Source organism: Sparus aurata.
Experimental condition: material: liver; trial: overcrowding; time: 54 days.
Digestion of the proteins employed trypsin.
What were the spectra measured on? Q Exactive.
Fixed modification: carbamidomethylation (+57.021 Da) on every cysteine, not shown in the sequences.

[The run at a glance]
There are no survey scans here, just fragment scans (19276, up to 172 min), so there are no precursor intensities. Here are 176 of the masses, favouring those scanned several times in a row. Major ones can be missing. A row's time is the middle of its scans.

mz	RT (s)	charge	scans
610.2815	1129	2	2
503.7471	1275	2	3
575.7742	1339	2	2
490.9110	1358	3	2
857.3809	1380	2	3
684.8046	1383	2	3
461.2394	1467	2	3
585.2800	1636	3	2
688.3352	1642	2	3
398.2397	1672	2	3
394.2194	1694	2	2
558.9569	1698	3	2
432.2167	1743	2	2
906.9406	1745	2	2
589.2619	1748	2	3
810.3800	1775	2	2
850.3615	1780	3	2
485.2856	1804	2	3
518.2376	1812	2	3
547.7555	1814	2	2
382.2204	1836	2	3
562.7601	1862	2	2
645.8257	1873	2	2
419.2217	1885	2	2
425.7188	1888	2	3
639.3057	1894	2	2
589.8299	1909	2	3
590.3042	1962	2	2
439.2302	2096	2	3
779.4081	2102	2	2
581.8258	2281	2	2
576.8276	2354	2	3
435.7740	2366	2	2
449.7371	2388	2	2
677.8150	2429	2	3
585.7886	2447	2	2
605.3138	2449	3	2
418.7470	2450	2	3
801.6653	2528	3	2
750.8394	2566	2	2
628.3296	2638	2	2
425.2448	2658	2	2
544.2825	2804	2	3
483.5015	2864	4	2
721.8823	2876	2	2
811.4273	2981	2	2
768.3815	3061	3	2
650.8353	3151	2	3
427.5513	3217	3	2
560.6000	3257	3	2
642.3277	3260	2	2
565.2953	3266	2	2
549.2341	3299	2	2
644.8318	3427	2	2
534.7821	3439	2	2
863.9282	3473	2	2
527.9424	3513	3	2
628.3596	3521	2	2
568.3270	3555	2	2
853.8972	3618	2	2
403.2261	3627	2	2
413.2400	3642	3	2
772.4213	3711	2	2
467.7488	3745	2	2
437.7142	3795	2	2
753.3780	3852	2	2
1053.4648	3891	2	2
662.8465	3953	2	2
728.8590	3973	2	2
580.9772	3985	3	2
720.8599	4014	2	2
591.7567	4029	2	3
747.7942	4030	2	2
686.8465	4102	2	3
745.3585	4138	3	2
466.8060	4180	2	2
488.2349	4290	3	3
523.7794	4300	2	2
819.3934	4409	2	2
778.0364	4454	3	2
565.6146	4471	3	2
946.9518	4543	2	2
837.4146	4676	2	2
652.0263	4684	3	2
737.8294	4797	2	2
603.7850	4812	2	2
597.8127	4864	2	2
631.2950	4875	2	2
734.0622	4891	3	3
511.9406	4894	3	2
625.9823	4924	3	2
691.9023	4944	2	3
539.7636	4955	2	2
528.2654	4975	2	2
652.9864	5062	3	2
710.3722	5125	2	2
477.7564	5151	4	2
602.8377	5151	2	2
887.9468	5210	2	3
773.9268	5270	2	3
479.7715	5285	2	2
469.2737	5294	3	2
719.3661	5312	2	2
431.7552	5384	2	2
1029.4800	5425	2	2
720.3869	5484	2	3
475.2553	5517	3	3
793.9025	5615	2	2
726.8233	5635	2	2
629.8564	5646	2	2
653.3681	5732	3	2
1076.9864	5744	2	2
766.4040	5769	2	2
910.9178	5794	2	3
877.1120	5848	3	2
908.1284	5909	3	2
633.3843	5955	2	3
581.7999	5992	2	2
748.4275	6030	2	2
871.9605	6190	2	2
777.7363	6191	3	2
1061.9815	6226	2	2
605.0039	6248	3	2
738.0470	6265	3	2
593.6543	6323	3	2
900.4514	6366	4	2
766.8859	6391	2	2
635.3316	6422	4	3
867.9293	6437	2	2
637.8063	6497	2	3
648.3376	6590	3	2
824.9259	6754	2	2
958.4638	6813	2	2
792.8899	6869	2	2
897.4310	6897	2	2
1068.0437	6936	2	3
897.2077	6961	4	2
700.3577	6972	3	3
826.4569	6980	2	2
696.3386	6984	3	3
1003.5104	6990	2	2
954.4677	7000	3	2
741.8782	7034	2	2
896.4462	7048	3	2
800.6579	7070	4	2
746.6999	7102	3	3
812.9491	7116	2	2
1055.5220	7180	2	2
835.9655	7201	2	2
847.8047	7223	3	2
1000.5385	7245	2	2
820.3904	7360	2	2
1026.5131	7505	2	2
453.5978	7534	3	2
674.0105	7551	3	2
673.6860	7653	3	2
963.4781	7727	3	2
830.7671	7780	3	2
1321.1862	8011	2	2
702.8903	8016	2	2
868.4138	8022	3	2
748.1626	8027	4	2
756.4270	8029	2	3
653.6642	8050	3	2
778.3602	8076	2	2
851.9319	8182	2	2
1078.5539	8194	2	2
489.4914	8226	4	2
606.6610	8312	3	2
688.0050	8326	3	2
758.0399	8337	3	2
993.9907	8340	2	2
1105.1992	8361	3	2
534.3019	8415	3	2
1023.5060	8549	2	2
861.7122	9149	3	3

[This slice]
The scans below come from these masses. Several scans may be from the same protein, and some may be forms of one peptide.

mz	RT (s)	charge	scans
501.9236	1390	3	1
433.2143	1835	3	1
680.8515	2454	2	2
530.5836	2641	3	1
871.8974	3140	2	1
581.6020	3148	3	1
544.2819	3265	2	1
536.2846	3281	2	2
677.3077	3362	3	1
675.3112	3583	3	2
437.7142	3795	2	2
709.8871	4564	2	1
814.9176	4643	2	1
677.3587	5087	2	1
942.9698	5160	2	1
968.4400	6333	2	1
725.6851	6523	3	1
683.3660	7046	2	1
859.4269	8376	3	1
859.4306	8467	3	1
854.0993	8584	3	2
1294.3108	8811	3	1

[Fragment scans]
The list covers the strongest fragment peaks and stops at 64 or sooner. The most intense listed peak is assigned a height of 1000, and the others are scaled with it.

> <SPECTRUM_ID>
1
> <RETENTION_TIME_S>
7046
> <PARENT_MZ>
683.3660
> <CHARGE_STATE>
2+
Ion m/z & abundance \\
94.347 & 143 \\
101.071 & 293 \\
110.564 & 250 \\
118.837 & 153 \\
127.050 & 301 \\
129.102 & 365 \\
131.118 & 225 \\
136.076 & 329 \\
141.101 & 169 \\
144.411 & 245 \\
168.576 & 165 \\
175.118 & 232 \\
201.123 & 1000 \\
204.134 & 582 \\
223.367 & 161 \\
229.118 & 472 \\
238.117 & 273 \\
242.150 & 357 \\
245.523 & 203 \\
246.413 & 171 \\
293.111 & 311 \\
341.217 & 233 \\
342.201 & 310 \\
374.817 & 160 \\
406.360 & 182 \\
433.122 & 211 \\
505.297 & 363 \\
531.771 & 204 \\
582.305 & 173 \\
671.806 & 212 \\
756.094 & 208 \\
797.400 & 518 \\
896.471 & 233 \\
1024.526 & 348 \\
Identified fragments:
204.134: y(2)
505.297: y(5)
797.400: y(7)
896.471: y(8)
1024.526: y(9)
229.118: b(2)
342.201: b(3)
129.102: y(1)-18
201.123: a(2)
242.150: int. LQ
293.111: int. YE
341.217: int. LQV
101.071: immonium Q
136.076: immonium Y
Assignment: DILQVYELSTGK
Confidence: 0.99
Not ruled out: n/a

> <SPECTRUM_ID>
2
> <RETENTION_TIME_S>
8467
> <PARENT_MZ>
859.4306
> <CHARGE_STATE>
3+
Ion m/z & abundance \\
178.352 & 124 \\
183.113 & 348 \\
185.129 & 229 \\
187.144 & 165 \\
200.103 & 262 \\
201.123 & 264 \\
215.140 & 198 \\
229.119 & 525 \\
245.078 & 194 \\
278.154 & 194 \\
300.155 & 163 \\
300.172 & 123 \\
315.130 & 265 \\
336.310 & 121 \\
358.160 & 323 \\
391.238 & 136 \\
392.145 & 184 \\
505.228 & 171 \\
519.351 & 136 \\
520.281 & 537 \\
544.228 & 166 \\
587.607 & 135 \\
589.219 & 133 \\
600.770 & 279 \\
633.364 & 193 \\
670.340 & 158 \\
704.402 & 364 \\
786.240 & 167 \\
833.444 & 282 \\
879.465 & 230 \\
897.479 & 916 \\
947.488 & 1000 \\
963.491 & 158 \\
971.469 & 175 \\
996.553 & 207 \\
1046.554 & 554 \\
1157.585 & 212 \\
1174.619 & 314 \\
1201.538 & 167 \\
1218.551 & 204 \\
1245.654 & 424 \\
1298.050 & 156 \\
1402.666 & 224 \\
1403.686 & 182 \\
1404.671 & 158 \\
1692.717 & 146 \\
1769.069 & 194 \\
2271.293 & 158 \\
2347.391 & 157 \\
Identified fragments:
278.154: y(2)
391.238: y(3)
520.281: y(4)
633.364: y(5)
704.402: y(6)
833.444: y(7)
947.488: y(8)
1046.554: y(9)
1174.619: y(10)
1245.654: y(11)
229.119: b(2)
358.160: b(3)
505.228: b(4)
1218.551: b(10)
1402.666: b(12)
1157.585: y(10)-17
971.469: y(17)-17^2
600.770: b(10)-18^2
201.123: a(2)
185.129: int. LA
187.144: int. IT-28
200.103: int. AQ
215.140: int. IT
245.078: int. DE
315.130: int. NEA
392.145: int. DEF
Assignment: LDEFITHNM[+15.9949]TLAQVNEAIELMK
Confidence: 0.99
Not ruled out: n/a

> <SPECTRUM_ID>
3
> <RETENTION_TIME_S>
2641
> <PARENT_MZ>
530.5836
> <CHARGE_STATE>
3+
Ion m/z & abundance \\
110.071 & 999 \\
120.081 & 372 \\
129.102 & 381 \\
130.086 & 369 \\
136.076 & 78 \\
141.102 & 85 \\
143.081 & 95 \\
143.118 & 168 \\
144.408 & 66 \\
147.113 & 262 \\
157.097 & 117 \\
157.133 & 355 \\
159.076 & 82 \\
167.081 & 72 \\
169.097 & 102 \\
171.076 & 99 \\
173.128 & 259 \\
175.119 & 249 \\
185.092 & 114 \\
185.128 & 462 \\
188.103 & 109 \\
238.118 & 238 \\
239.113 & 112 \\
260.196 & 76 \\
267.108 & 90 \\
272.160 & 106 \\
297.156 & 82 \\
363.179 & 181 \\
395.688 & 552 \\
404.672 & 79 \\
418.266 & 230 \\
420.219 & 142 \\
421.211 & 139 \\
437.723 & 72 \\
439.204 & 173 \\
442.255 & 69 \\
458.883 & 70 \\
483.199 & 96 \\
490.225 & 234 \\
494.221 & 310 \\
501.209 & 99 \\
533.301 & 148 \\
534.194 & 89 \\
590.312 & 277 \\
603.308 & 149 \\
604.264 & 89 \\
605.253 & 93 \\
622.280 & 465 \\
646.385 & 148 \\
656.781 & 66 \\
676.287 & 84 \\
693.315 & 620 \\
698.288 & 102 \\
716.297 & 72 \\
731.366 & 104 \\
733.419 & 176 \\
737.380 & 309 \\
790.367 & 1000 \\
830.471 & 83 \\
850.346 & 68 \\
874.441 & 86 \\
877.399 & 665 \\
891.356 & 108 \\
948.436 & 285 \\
Identified fragments:
147.113: y(1)
260.196: y(2)
418.266: y(4)
590.312: y(6)
737.380: y(7)
874.441: y(8)
437.723: y(8)^2
458.883: y(12)^3
716.297: b(6)
129.102: y(1)-18
130.086: y(1)-17
698.288: b(6)-18
188.103: a(2)
272.160: int. TGL
501.209: int. HESF
110.071: immonium H
120.081: immonium F
Assignment: NTHESFHFGDTGLK
Confidence: 0.99
Not ruled out: n/a

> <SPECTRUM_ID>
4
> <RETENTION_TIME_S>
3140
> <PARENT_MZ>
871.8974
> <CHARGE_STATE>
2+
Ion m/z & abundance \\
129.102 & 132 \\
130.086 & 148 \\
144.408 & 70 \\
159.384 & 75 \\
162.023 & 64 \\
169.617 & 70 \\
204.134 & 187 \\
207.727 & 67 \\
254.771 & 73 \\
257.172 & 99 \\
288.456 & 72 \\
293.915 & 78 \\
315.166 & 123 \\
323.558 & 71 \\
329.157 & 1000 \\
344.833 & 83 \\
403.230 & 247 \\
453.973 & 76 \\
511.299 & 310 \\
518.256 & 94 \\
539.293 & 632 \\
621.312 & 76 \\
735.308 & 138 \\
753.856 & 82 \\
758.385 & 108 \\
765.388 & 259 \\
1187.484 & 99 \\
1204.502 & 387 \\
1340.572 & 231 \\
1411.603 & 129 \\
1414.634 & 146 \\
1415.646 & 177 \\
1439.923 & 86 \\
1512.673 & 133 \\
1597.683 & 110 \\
Identified fragments:
204.134: y(2)
403.230: y(4)
518.256: y(5)
735.308: y(7)
1204.502: y(11)
1414.634: y(13)
329.157: b(3)
539.293: b(5)
765.388: b(7)
1340.572: b(12)
1411.603: b(13)
129.102: y(1)-18
130.086: y(1)-17
315.166: y(3)-17
1187.484: y(11)-17
511.299: a(5)
1415.646: y(13) M+1
Assignment: RGDPIPEGWGCDAQGK
Confidence: 0.99
Not ruled out: n/a

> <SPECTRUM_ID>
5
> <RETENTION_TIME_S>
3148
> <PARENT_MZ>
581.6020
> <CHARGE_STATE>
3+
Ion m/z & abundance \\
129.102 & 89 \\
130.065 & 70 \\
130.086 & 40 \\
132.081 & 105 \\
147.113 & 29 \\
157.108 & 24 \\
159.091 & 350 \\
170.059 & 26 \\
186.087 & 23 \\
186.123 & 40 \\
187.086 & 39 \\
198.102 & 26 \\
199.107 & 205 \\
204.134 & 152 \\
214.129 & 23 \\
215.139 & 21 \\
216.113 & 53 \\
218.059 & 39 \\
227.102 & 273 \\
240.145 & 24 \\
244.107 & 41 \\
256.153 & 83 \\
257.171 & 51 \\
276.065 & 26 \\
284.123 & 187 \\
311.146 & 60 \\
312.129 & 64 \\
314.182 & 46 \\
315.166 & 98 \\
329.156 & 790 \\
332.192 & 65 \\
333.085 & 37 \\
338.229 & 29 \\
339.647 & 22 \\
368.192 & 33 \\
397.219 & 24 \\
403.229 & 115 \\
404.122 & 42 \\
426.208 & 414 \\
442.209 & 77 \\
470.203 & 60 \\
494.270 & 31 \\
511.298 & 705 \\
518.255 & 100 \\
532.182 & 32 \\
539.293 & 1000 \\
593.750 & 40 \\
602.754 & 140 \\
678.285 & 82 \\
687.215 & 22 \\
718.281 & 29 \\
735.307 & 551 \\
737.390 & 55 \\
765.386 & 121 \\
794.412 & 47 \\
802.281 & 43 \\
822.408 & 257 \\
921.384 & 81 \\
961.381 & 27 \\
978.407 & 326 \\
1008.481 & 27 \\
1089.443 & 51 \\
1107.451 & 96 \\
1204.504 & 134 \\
Same neutral mass as scan 4, at another charge and at about the same time. Shared peaks include that scan's b(3), b(5), b(7), y(2), y(4), y(5), y(7) and y(11).
Identified fragments:
147.113: y(1)
204.134: y(2)
332.192: y(3)
403.229: y(4)
518.255: y(5)
678.285: y(6)
339.647: y(6)^2
735.307: y(7)
921.384: y(8)
978.407: y(9)
1107.451: y(10)
1204.504: y(11)
602.754: y(11)^2
214.129: b(2)
329.156: b(3)
426.208: b(4)
539.293: b(5)
765.386: b(7)
822.408: b(8)
1008.481: b(9)
129.102: y(1)-18
130.086: y(1)-17
186.123: y(2)-18
314.182: y(3)-18
315.166: y(3)-17
718.281: y(7)-17
961.381: y(9)-17
1089.443: y(10)-18
593.750: y(11)-18^2
311.146: b(3)-18
312.129: b(3)-17
511.298: a(5)
737.390: a(7)
794.412: a(8)
186.087: int. QG
199.107: int. PE-28
216.113: int. GW-28
218.059: int. GC
227.102: int. PE
244.107: int. GW
276.065: int. CD
284.123: int. PEG
333.085: int. GCD
404.122: int. GCDA
470.203: int. PEGW
159.091: immonium W
Assignment: RGDPIPEGWGCDAQGK
Confidence: 0.99
Not ruled out: n/a

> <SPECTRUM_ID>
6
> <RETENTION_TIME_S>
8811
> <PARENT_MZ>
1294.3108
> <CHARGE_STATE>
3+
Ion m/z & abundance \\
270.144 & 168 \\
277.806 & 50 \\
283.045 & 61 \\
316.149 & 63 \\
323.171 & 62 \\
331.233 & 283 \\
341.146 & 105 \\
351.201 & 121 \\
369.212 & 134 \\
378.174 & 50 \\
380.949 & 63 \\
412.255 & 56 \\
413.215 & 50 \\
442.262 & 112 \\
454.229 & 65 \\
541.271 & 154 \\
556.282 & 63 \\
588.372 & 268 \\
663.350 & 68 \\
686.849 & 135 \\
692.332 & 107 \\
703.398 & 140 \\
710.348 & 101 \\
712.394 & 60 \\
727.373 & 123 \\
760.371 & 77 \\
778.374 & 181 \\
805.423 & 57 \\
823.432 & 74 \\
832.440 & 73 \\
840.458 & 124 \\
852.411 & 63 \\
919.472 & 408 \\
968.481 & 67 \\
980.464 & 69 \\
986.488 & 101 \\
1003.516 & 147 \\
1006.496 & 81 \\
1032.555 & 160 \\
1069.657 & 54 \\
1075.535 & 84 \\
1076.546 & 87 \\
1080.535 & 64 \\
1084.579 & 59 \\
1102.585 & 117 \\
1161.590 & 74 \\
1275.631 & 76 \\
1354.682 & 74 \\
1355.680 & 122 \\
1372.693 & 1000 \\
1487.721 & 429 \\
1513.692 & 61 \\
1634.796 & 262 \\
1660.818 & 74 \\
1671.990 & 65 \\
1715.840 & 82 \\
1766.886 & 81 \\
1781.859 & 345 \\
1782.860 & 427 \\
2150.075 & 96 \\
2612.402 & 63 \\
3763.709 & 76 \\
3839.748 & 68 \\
Identified fragments:
331.233: y(3)
588.372: y(6)
703.398: y(7)
832.440: y(8)
919.472: y(9)
1032.555: y(10)
1161.590: y(11)
1275.631: y(12)
1372.693: y(13)
686.849: y(13)^2
1487.721: y(14)
1634.796: y(15)
1781.859: y(16)
2150.075: y(20)
1075.535: y(20)^2
413.215: b(4)
541.271: b(5)
727.373: b(7)
840.458: b(8)
1003.516: b(9)
1102.585: b(10)
1660.818: b(15)
1354.682: y(13)-18
1355.680: y(13)-17
1782.860: y(33)-18^2
710.348: b(7)-17
823.432: b(8)-17
986.488: b(9)-17
1084.579: b(10)-18
270.144: int. PAT
316.149: int. DSL
341.146: int. PNE
369.212: int. PATV
454.229: int. PNEL
663.350: int. PATVFF
Assignment: GLQNQSVLYVQDSLDAPATVFFDPNELSEDGTVALK
Confidence: 0.99
Not ruled out: n/a

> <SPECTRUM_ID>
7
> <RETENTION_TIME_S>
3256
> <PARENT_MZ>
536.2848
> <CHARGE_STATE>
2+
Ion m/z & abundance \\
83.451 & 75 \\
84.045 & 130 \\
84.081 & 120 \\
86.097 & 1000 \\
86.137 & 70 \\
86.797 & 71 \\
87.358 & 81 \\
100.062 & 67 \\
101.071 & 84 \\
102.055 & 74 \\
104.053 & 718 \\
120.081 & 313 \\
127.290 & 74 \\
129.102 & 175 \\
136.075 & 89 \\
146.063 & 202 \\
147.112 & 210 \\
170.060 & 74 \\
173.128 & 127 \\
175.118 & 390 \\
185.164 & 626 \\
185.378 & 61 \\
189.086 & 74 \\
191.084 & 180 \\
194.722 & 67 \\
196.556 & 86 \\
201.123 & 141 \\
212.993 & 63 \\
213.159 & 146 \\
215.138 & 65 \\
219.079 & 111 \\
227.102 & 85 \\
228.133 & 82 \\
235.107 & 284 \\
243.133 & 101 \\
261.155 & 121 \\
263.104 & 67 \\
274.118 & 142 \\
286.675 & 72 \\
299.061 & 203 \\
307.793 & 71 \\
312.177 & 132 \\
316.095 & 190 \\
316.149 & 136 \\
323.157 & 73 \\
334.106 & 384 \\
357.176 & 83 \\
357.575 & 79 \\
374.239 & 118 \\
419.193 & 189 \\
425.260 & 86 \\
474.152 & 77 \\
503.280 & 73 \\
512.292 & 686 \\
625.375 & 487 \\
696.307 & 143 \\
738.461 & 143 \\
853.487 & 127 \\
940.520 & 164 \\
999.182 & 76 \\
Identified fragments:
175.118: y(1)
312.177: y(2)
425.260: y(3)
512.292: y(4)
625.375: y(5)
738.461: y(6)
853.487: y(7)
940.520: y(8)
219.079: b(2)
334.106: b(3)
316.095: b(3)-18
191.084: a(2)
173.128: int. LS-28
201.123: int. LS
316.149: int. SDL
86.097: immonium L/I
104.053: immonium M
Assignment: MSDLLSIHR
Confidence: 0.99
Not ruled out: n/a

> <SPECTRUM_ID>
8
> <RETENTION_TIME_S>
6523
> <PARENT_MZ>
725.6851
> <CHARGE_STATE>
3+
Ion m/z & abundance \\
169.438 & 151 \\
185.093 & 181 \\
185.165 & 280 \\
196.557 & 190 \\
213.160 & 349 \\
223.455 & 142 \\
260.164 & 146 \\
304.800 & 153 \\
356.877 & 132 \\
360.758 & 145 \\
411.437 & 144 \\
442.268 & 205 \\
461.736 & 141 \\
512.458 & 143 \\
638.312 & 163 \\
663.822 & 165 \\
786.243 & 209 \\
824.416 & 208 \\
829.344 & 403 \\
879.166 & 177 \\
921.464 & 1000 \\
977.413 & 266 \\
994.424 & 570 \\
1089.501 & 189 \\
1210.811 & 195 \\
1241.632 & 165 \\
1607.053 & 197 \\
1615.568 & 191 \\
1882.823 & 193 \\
Identified fragments:
638.312: y(5)
824.416: y(7)
921.464: y(8)
994.424: b(9)
829.344: b(8)-18
1089.501: b(10)-18
Assignment: YSGHETATFIFPSVEFSQK
Confidence: 0.60
Not ruled out: n/a

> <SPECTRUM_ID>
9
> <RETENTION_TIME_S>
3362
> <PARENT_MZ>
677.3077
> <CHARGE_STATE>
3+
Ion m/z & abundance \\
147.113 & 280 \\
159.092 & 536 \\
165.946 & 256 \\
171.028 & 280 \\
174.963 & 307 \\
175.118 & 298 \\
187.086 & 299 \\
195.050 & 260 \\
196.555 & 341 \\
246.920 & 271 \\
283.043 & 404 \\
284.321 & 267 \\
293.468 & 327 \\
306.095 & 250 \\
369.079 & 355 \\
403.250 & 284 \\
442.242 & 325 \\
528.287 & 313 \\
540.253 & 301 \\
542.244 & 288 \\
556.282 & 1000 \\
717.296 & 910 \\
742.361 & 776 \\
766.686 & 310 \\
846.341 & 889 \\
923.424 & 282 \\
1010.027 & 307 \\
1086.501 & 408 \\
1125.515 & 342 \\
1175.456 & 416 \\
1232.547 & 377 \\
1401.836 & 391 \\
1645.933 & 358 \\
Identified fragments:
147.113: y(1)
717.296: y(6)
846.341: y(7)
1175.456: y(10)
556.282: b(5)
742.361: b(6)
528.287: a(5)
159.092: immonium W
Assignment: GRDQVWLDDVECSGHEK
Confidence: 0.90
Not ruled out: n/a

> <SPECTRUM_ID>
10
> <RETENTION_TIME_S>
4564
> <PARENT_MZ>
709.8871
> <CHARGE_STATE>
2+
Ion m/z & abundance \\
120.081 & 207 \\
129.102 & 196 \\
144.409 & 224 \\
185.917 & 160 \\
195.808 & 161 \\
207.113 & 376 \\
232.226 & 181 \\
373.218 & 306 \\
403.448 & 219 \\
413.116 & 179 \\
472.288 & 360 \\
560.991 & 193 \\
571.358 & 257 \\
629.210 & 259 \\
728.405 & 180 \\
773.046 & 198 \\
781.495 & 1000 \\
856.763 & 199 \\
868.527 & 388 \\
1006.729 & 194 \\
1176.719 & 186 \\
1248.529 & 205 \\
Identified fragments:
373.218: y(3)
472.288: y(4)
571.358: y(5)
781.495: y(7)
868.527: y(8)
207.113: a(2)
120.081: immonium F
Assignment: SFTNTSPLVVPTR
Confidence: 0.90
Not ruled out: n/a

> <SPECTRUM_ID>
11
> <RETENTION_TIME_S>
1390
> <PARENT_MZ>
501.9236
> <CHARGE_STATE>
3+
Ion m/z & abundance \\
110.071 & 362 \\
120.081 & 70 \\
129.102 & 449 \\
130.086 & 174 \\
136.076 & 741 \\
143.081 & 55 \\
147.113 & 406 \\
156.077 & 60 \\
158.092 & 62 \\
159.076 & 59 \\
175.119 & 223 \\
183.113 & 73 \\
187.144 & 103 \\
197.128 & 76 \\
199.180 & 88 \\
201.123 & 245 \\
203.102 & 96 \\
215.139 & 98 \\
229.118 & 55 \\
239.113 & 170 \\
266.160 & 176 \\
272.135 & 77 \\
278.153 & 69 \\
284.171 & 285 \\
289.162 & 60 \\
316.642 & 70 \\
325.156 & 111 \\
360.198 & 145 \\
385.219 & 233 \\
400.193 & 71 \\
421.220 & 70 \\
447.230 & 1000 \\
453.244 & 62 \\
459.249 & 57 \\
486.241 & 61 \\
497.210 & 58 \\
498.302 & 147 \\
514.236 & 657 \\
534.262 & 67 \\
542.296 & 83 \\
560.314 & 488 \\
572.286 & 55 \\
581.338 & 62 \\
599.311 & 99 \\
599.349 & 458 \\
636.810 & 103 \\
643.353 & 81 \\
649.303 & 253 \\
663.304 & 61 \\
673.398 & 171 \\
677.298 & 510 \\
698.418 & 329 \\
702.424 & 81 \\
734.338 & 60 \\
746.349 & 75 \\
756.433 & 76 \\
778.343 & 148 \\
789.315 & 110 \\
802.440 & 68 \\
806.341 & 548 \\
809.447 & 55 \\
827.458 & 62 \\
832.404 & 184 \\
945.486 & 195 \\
Identified fragments:
147.113: y(1)
284.171: y(2)
385.219: y(3)
498.302: y(4)
599.349: y(5)
698.418: y(6)
827.458: y(7)
400.193: b(3)
514.236: b(4)
677.298: b(5)
806.341: b(6)
129.102: y(1)-18
130.086: y(1)-17
266.160: y(2)-18
581.338: y(5)-18
809.447: y(7)-18
497.210: b(4)-17
789.315: b(6)-17
486.241: a(4)
649.303: a(5)
778.343: a(6)
183.113: int. VT-18
187.144: int. TL-28
197.128: int. TL-18
201.123: int. VT
215.139: int. TL
229.118: int. EV
239.113: int. TH
453.244: int. TLTH
110.071: immonium H
136.076: immonium Y
Assignment: NRENYEVTLTHK
Confidence: 0.99
Not ruled out: n/a

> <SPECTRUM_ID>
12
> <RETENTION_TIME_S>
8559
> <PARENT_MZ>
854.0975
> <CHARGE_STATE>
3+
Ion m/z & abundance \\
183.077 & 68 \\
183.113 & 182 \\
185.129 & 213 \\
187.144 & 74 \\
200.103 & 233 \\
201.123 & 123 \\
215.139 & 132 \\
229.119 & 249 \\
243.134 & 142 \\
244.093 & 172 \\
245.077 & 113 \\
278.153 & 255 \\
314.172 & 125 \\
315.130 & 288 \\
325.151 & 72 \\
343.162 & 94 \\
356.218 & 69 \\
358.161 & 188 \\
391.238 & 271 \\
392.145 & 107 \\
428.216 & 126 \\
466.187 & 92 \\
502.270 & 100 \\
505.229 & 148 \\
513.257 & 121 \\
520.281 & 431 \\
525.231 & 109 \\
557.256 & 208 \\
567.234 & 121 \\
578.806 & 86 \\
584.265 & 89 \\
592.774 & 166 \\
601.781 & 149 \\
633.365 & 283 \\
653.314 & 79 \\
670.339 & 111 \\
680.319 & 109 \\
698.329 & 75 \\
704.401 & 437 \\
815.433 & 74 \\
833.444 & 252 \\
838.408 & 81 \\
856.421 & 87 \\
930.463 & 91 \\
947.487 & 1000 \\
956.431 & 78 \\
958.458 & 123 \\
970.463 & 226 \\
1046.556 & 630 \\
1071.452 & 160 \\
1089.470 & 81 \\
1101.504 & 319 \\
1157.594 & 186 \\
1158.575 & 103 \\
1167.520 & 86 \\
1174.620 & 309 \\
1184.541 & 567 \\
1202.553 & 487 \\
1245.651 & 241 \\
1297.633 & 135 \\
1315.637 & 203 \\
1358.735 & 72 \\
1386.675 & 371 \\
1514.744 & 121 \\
Against scan 2, the neutral mass is about 16.00 Da lighter. Recurring here: scan 2's y(4), y(5), y(6), y(7), y(8), y(9), y(10) and y(11). Shifted by that mass: scan 2's b(10) to 1202.553, b(12) to 1386.675.
Identified fragments:
278.153: y(2)
391.238: y(3)
520.281: y(4)
633.365: y(5)
704.401: y(6)
833.444: y(7)
947.487: y(8)
1046.556: y(9)
1174.620: y(10)
1245.651: y(11)
1358.735: y(12)
229.119: b(2)
358.161: b(3)
505.229: b(4)
856.421: b(7)
970.463: b(8)
1101.504: b(9)
1202.553: b(10)
601.781: b(10)^2
1315.637: b(11)
1386.675: b(12)
1514.744: b(13)
502.270: y(4)-18
815.433: y(7)-18
930.463: y(8)-17
1157.594: y(10)-17
578.806: y(10)-18^2
838.408: b(7)-18
1184.541: b(10)-18
592.774: b(10)-18^2
1297.633: b(11)-18
201.123: a(2)
185.129: int. LA
187.144: int. IT-28
200.103: int. AQ
215.139: int. IT
243.134: int. IE
244.093: int. NE
245.077: int. DE
314.172: int. EAI
315.130: int. NEA
325.151: int. VNE-18
343.162: int. VNE
356.218: int. IEL
392.145: int. DEF
428.216: int. NEAI
Assignment: LDEFITHNMTLAQVNEAIELMK
Confidence: 0.99
Not ruled out: n/a

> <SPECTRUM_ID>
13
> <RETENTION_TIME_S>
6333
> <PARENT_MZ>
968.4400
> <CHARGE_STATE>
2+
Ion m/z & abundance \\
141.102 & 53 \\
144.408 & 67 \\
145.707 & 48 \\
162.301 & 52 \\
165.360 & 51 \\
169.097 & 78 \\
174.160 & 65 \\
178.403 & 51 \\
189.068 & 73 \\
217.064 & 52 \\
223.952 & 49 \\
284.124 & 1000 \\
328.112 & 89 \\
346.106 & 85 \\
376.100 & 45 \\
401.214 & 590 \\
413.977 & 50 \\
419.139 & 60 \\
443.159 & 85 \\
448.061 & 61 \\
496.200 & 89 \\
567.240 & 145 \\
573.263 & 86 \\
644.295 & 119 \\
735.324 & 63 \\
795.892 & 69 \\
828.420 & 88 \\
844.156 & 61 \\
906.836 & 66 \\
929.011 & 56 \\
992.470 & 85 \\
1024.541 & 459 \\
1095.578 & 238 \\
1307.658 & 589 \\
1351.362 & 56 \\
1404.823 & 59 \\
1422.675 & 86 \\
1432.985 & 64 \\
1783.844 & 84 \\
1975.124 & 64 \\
Identified fragments:
401.214: y(3)
573.263: y(5)
644.295: y(6)
828.420: y(8)
1024.541: y(10)
1095.578: y(11)
1307.658: y(13)
1422.675: y(14)
795.892: y(16)^2
217.064: b(2)
346.106: b(3)
443.159: b(4)
189.068: a(2)
141.102: int. PA-28
169.097: int. PA
284.124: int. PAD
328.112: int. DPD
496.200: int. PADPD
567.240: int. PADPDA
Assignment: [+27.9949]-GMEPADPDAPVLAAGDPER
Confidence: 0.85
Not ruled out: n/a

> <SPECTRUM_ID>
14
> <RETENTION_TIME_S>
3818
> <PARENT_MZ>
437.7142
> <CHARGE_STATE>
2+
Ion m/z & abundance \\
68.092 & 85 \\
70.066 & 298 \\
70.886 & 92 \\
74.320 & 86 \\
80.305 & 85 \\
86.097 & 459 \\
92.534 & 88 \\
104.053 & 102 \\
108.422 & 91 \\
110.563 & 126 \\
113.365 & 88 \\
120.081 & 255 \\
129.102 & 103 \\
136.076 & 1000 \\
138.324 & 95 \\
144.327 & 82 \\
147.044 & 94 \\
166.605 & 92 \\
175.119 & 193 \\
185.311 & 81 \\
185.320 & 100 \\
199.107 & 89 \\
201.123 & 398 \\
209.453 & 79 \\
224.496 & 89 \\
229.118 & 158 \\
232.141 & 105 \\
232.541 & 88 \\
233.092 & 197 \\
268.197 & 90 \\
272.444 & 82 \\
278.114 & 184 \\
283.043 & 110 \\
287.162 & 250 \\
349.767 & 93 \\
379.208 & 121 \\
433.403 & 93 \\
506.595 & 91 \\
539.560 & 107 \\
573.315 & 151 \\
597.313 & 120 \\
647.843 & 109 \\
Identified fragments:
175.119: y(1)
232.141: y(2)
379.208: y(3)
597.313: y(5)
278.114: b(2)
120.081: immonium F
136.076: immonium Y
Assignment: YNAFFGR
Confidence: 0.95
Not ruled out: n/a

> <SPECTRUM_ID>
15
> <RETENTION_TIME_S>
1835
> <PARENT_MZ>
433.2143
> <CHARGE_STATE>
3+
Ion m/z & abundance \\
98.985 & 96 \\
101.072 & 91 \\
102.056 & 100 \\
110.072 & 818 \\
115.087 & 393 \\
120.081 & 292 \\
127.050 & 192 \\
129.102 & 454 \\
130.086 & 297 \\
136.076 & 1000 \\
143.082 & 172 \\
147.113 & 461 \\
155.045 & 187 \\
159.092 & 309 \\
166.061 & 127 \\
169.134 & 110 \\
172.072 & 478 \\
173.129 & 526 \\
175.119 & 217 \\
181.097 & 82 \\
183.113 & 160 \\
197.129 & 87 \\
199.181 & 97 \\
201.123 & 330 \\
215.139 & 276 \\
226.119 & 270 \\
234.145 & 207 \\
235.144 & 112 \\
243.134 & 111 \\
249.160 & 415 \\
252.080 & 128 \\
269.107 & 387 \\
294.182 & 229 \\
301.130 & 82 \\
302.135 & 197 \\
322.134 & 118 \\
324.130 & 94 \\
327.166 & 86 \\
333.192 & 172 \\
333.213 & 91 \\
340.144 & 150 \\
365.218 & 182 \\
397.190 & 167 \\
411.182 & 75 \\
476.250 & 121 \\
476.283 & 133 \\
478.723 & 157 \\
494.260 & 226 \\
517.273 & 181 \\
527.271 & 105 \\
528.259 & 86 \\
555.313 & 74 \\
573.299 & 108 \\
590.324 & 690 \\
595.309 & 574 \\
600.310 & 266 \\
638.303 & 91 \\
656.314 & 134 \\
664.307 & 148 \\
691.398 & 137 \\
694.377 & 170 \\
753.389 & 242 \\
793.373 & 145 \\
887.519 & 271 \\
Identified fragments:
147.113: y(1)
333.192: y(2)
527.271: y(4)
656.314: y(5)
793.373: y(6)
397.190: y(6)^2
478.723: y(7)^2
528.259: y(8)^2
243.134: b(2)
129.102: y(1)-18
130.086: y(1)-17
638.303: y(5)-18
215.139: a(2)
324.130: int. HEG
102.056: immonium E
110.072: immonium H
136.076: immonium Y
159.092: immonium W
Assignment: LEVYHEGHWK
Confidence: 0.99
Not ruled out: n/a

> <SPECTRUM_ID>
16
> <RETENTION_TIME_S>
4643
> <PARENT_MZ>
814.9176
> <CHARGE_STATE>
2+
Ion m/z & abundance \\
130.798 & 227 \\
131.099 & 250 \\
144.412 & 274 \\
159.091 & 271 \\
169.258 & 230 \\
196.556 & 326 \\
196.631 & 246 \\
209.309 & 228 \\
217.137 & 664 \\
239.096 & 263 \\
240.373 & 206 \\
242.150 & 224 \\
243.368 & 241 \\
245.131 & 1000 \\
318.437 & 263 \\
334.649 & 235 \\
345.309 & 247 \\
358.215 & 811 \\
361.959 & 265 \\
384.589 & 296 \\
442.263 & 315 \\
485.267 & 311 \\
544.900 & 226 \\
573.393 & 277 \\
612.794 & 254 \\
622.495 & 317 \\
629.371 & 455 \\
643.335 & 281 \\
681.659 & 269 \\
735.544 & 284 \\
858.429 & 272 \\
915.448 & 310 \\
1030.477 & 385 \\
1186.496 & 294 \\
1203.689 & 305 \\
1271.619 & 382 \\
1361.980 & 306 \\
Identified fragments:
643.335: y(6)
915.448: y(9)
1030.477: y(10)
1271.619: y(12)
245.131: b(2)
358.215: b(3)
858.429: b(8)
217.137: a(2)
Assignment: MILIQDGSQGPNIDK
Confidence: 0.90
Not ruled out: n/a

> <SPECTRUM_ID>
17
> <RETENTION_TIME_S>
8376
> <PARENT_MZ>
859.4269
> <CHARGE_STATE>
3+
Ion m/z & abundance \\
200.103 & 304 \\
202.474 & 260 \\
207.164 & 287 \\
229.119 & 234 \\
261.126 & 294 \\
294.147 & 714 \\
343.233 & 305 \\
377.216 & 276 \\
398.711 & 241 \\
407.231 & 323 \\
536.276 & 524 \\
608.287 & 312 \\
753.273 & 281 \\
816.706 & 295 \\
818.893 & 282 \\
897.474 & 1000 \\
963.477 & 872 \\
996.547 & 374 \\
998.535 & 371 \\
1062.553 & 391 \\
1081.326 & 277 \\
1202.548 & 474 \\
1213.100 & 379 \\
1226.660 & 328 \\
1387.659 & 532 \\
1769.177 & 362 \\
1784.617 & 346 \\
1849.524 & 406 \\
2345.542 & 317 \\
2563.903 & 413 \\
Compared with scan 12, this peptide measures about 15.99 Da heavier. Shared peaks include scan 12's b(2) and b(10). Shifted by that mass: that scan's y(2) to 294.147, y(3) to 407.231, y(4) to 536.276, y(8) to 963.477, y(9) to 1062.553.
Identified fragments:
294.147: y(2)
407.231: y(3)
536.276: y(4)
963.477: y(8)
1062.553: y(9)
229.119: b(2)
1202.548: b(10)
343.233: y(3)-64
Assignment: LDEFITHNMTLAQVNEAIELM[+15.9949]K
Confidence: 0.90
Not ruled out: n/a

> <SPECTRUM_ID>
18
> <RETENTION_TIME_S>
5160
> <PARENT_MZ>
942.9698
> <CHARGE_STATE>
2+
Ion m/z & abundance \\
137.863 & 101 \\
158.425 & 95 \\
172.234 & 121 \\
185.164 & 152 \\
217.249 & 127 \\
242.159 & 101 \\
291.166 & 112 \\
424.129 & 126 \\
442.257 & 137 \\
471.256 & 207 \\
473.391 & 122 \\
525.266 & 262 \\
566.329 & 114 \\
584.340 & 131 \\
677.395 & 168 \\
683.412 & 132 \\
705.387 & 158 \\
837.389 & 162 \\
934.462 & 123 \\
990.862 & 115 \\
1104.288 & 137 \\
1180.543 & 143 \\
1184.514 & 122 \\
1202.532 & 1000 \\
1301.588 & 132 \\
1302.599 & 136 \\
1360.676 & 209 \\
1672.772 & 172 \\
Identified fragments:
525.266: y(5)
1202.532: y(12)
1301.588: y(13)
1672.772: y(18)
471.256: b(6)
584.340: b(7)
683.412: b(8)
1360.676: b(15)
1184.514: y(12)-18
566.329: b(7)-18
185.164: a(2)
934.462: precursor-17^2
1302.599: y(13) M+1
Assignment: VLSGGGLVPIGGSEDTGGYK, carrying a sodium ion in place of a proton (+21.982 Da) at an undetermined site
Confidence: 0.40
Not ruled out: n/a

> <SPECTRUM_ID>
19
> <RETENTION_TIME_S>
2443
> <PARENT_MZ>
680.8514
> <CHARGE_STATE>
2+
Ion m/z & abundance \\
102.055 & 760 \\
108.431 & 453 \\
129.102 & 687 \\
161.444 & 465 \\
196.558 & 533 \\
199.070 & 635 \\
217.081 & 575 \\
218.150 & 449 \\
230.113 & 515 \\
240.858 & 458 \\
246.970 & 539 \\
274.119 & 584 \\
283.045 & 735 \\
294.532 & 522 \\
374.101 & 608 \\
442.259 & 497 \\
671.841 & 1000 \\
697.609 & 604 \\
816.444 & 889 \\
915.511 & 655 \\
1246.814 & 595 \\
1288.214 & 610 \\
Identified fragments:
218.150: y(2)
816.444: y(7)
915.511: y(8)
230.113: b(2)
129.102: y(1)-18
671.841: precursor-18^2
102.055: immonium E
Assignment: QTSEVLEVQEAK
Confidence: 0.90
Not ruled out: n/a

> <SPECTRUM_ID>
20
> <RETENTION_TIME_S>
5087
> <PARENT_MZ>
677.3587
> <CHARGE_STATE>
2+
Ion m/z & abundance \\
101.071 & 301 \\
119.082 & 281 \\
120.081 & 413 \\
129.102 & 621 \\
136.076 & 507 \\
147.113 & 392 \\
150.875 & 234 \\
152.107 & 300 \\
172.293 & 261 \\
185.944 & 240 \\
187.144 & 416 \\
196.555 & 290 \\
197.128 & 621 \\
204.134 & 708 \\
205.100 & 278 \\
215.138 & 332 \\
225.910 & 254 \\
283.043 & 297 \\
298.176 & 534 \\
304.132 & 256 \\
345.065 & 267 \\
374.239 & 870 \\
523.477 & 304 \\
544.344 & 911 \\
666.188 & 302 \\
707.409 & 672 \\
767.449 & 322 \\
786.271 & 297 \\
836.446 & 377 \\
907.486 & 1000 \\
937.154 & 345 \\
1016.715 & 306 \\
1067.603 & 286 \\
Identified fragments:
147.113: y(1)
204.134: y(2)
374.239: y(4)
544.344: y(6)
707.409: y(7)
836.446: y(8)
907.486: y(9)
215.138: b(2)
129.102: y(1)-18
197.128: b(2)-18
298.176: b(3)-18
187.144: a(2)
304.132: int. TMA
136.076: immonium Y
Assignment: ITTMAEYGIGIGK
Confidence: 0.99
Not ruled out: n/a

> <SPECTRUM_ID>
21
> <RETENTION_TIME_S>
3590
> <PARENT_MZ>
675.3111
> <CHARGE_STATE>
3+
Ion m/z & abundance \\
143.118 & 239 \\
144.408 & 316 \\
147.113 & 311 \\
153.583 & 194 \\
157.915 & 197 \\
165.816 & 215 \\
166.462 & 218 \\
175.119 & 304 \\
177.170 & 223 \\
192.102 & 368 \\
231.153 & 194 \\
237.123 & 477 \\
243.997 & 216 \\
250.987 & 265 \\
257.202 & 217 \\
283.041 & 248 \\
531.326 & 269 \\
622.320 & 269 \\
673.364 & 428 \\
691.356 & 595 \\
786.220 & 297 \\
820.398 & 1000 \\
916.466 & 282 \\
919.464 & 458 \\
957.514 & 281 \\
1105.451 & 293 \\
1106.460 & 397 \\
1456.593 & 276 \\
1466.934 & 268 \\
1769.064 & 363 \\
Identified fragments:
175.119: y(1)
531.326: y(5)
691.356: y(6)
820.398: y(7)
919.464: y(8)
1105.451: b(10)
1106.460: b(10) M+1
Assignment: TSNDRMEEAAVECSGIVR
Confidence: 0.90
Not ruled out: n/a

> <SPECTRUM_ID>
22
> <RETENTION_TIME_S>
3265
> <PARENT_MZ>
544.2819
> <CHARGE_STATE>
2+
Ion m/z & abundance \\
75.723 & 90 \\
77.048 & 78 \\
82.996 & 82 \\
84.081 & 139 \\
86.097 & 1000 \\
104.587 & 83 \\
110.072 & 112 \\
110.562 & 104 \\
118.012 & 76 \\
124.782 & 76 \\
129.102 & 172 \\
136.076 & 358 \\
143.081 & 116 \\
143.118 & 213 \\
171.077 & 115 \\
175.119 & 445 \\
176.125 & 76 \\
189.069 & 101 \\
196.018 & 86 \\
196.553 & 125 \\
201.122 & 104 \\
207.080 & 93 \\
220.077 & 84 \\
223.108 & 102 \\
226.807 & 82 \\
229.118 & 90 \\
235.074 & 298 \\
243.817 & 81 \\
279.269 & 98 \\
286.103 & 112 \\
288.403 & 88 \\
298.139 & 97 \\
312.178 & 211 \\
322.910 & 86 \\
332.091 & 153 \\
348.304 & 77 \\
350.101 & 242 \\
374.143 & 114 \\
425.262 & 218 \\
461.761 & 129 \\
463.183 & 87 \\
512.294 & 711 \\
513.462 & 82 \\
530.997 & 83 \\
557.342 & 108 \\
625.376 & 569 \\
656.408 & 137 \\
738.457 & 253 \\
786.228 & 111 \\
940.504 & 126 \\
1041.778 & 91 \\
Compared with scan 7, this peptide measures about 15.99 Da heavier. The peaks in common include that scan's y(1), y(2), y(3), y(4), y(5) and y(6). Moved by the same mass: that scan's b(2) to 235.074, b(3) to 350.101.
Identified fragments:
175.119: y(1)
312.178: y(2)
425.262: y(3)
512.294: y(4)
625.376: y(5)
738.457: y(6)
235.074: b(2)
350.101: b(3)
463.183: b(4)
461.761: y(8)-18^2
171.077: b(2)-64
286.103: b(3)-64
332.091: b(3)-18
207.080: a(2)
201.122: int. LS
229.118: int. DL
86.097: immonium L/I
110.072: immonium H
Assignment: M[+15.9949]SDLLSIHR
Confidence: 0.99
Not ruled out: n/a

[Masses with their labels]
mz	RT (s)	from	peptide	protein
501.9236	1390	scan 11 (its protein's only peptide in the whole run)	NRENYEVTLTHK	ociad1 (rests on one peptide)
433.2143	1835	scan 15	LEVYHEGHWK	Soluble scavenger receptor cysteine-rich domain-containing protein SSC5D (A0A671VY82)
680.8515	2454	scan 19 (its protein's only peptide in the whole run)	QTSEVLEVQEAK	gyg2 (rests on one peptide)
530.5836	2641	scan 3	NTHESFHFGDTGLK	Soluble scavenger receptor cysteine-rich domain-containing protein SSC5D (A0A671VY82)
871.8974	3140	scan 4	RGDPIPEGWGCDAQGK	Uncharacterized oxidoreductase YjmC-like (A0A671UD72)
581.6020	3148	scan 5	RGDPIPEGWGCDAQGK	Uncharacterized oxidoreductase YjmC-like (A0A671UD72)
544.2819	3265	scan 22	M[+15.9949]SDLLSIHR	Uncharacterized oxidoreductase YjmC-like (A0A671UD72)
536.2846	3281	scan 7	MSDLLSIHR	Uncharacterized oxidoreductase YjmC-like (A0A671UD72)
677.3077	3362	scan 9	GRDQVWLDDVECSGHEK	Soluble scavenger receptor cysteine-rich domain-containing protein SSC5D (A0A671VY82)
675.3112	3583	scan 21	TSNDRMEEAAVECSGIVR	a variant or close relative of Soluble scavenger receptor cysteine-rich domain-containing protein SSC5D (A0A671VY82)
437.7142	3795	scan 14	YNAFFGR	Soluble scavenger receptor cysteine-rich domain-containing protein SSC5D (A0A671VY82)
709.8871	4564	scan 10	SFTNTSPLVVPTR	Uncharacterized oxidoreductase YjmC-like (A0A671UD72)
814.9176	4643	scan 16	MILIQDGSQGPNIDK	KHSRP
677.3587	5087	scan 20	ITTMAEYGIGIGK	Soluble scavenger receptor cysteine-rich domain-containing protein SSC5D (A0A671VY82)
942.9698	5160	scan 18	VLSGGGLVPIGGSEDTGGYK + a sodium ion in place of a proton (+21.982 Da) (site open) (only a guess)	Uncharacterized oxidoreductase YjmC-like (A0A671UD72), if the peptide is right
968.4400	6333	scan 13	[+27.9949]-GMEPADPDAPVLAAGDPER	Uncharacterized oxidoreductase YjmC-like (A0A671UD72)
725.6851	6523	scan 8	YSGHETATFIFPSVEFSQK (uncertain)	a variant or close relative of Soluble scavenger receptor cysteine-rich domain-containing protein SSC5D (A0A671VY82), if the peptide is right
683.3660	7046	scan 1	DILQVYELSTGK	Prolyl endopeptidase (A0A671VTG7)
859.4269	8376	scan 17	LDEFITHNMTLAQVNEAIELM[+15.9949]K	Alcohol dehydrogenase 1 (A0A671WN04)
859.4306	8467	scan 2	LDEFITHNM[+15.9949]TLAQVNEAIELMK	Alcohol dehydrogenase 1 (A0A671WN04)
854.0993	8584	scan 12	LDEFITHNMTLAQVNEAIELMK	Alcohol dehydrogenase 1 (A0A671WN04)
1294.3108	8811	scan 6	GLQNQSVLYVQDSLDAPATVFFDPNELSEDGTVALK	Prolyl endopeptidase (A0A671VTG7)

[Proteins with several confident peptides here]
- Scans 1 and 6: 2 peptides of Prolyl endopeptidase (LOC115579481, A0A671VTG7). These scans cover residues 143-178 and 409-420 of its 742 residues.
- Scans 3, 9, 14, 15, 20 and 21: 6 peptides of Soluble scavenger receptor cysteine-rich domain-containing protein SSC5D (LOC115573554, A0A671VY82) or of its close relatives. Scan 8 may belong here too.
- Scans 4, 5, 7, 10, 13 and 22: 4 peptides of Uncharacterized oxidoreductase YjmC-like (LOC115587339, A0A671UD72). These scans cover residues 139-151, 194-209 and 292-319 of its 362 residues. Scan 18 may belong here too.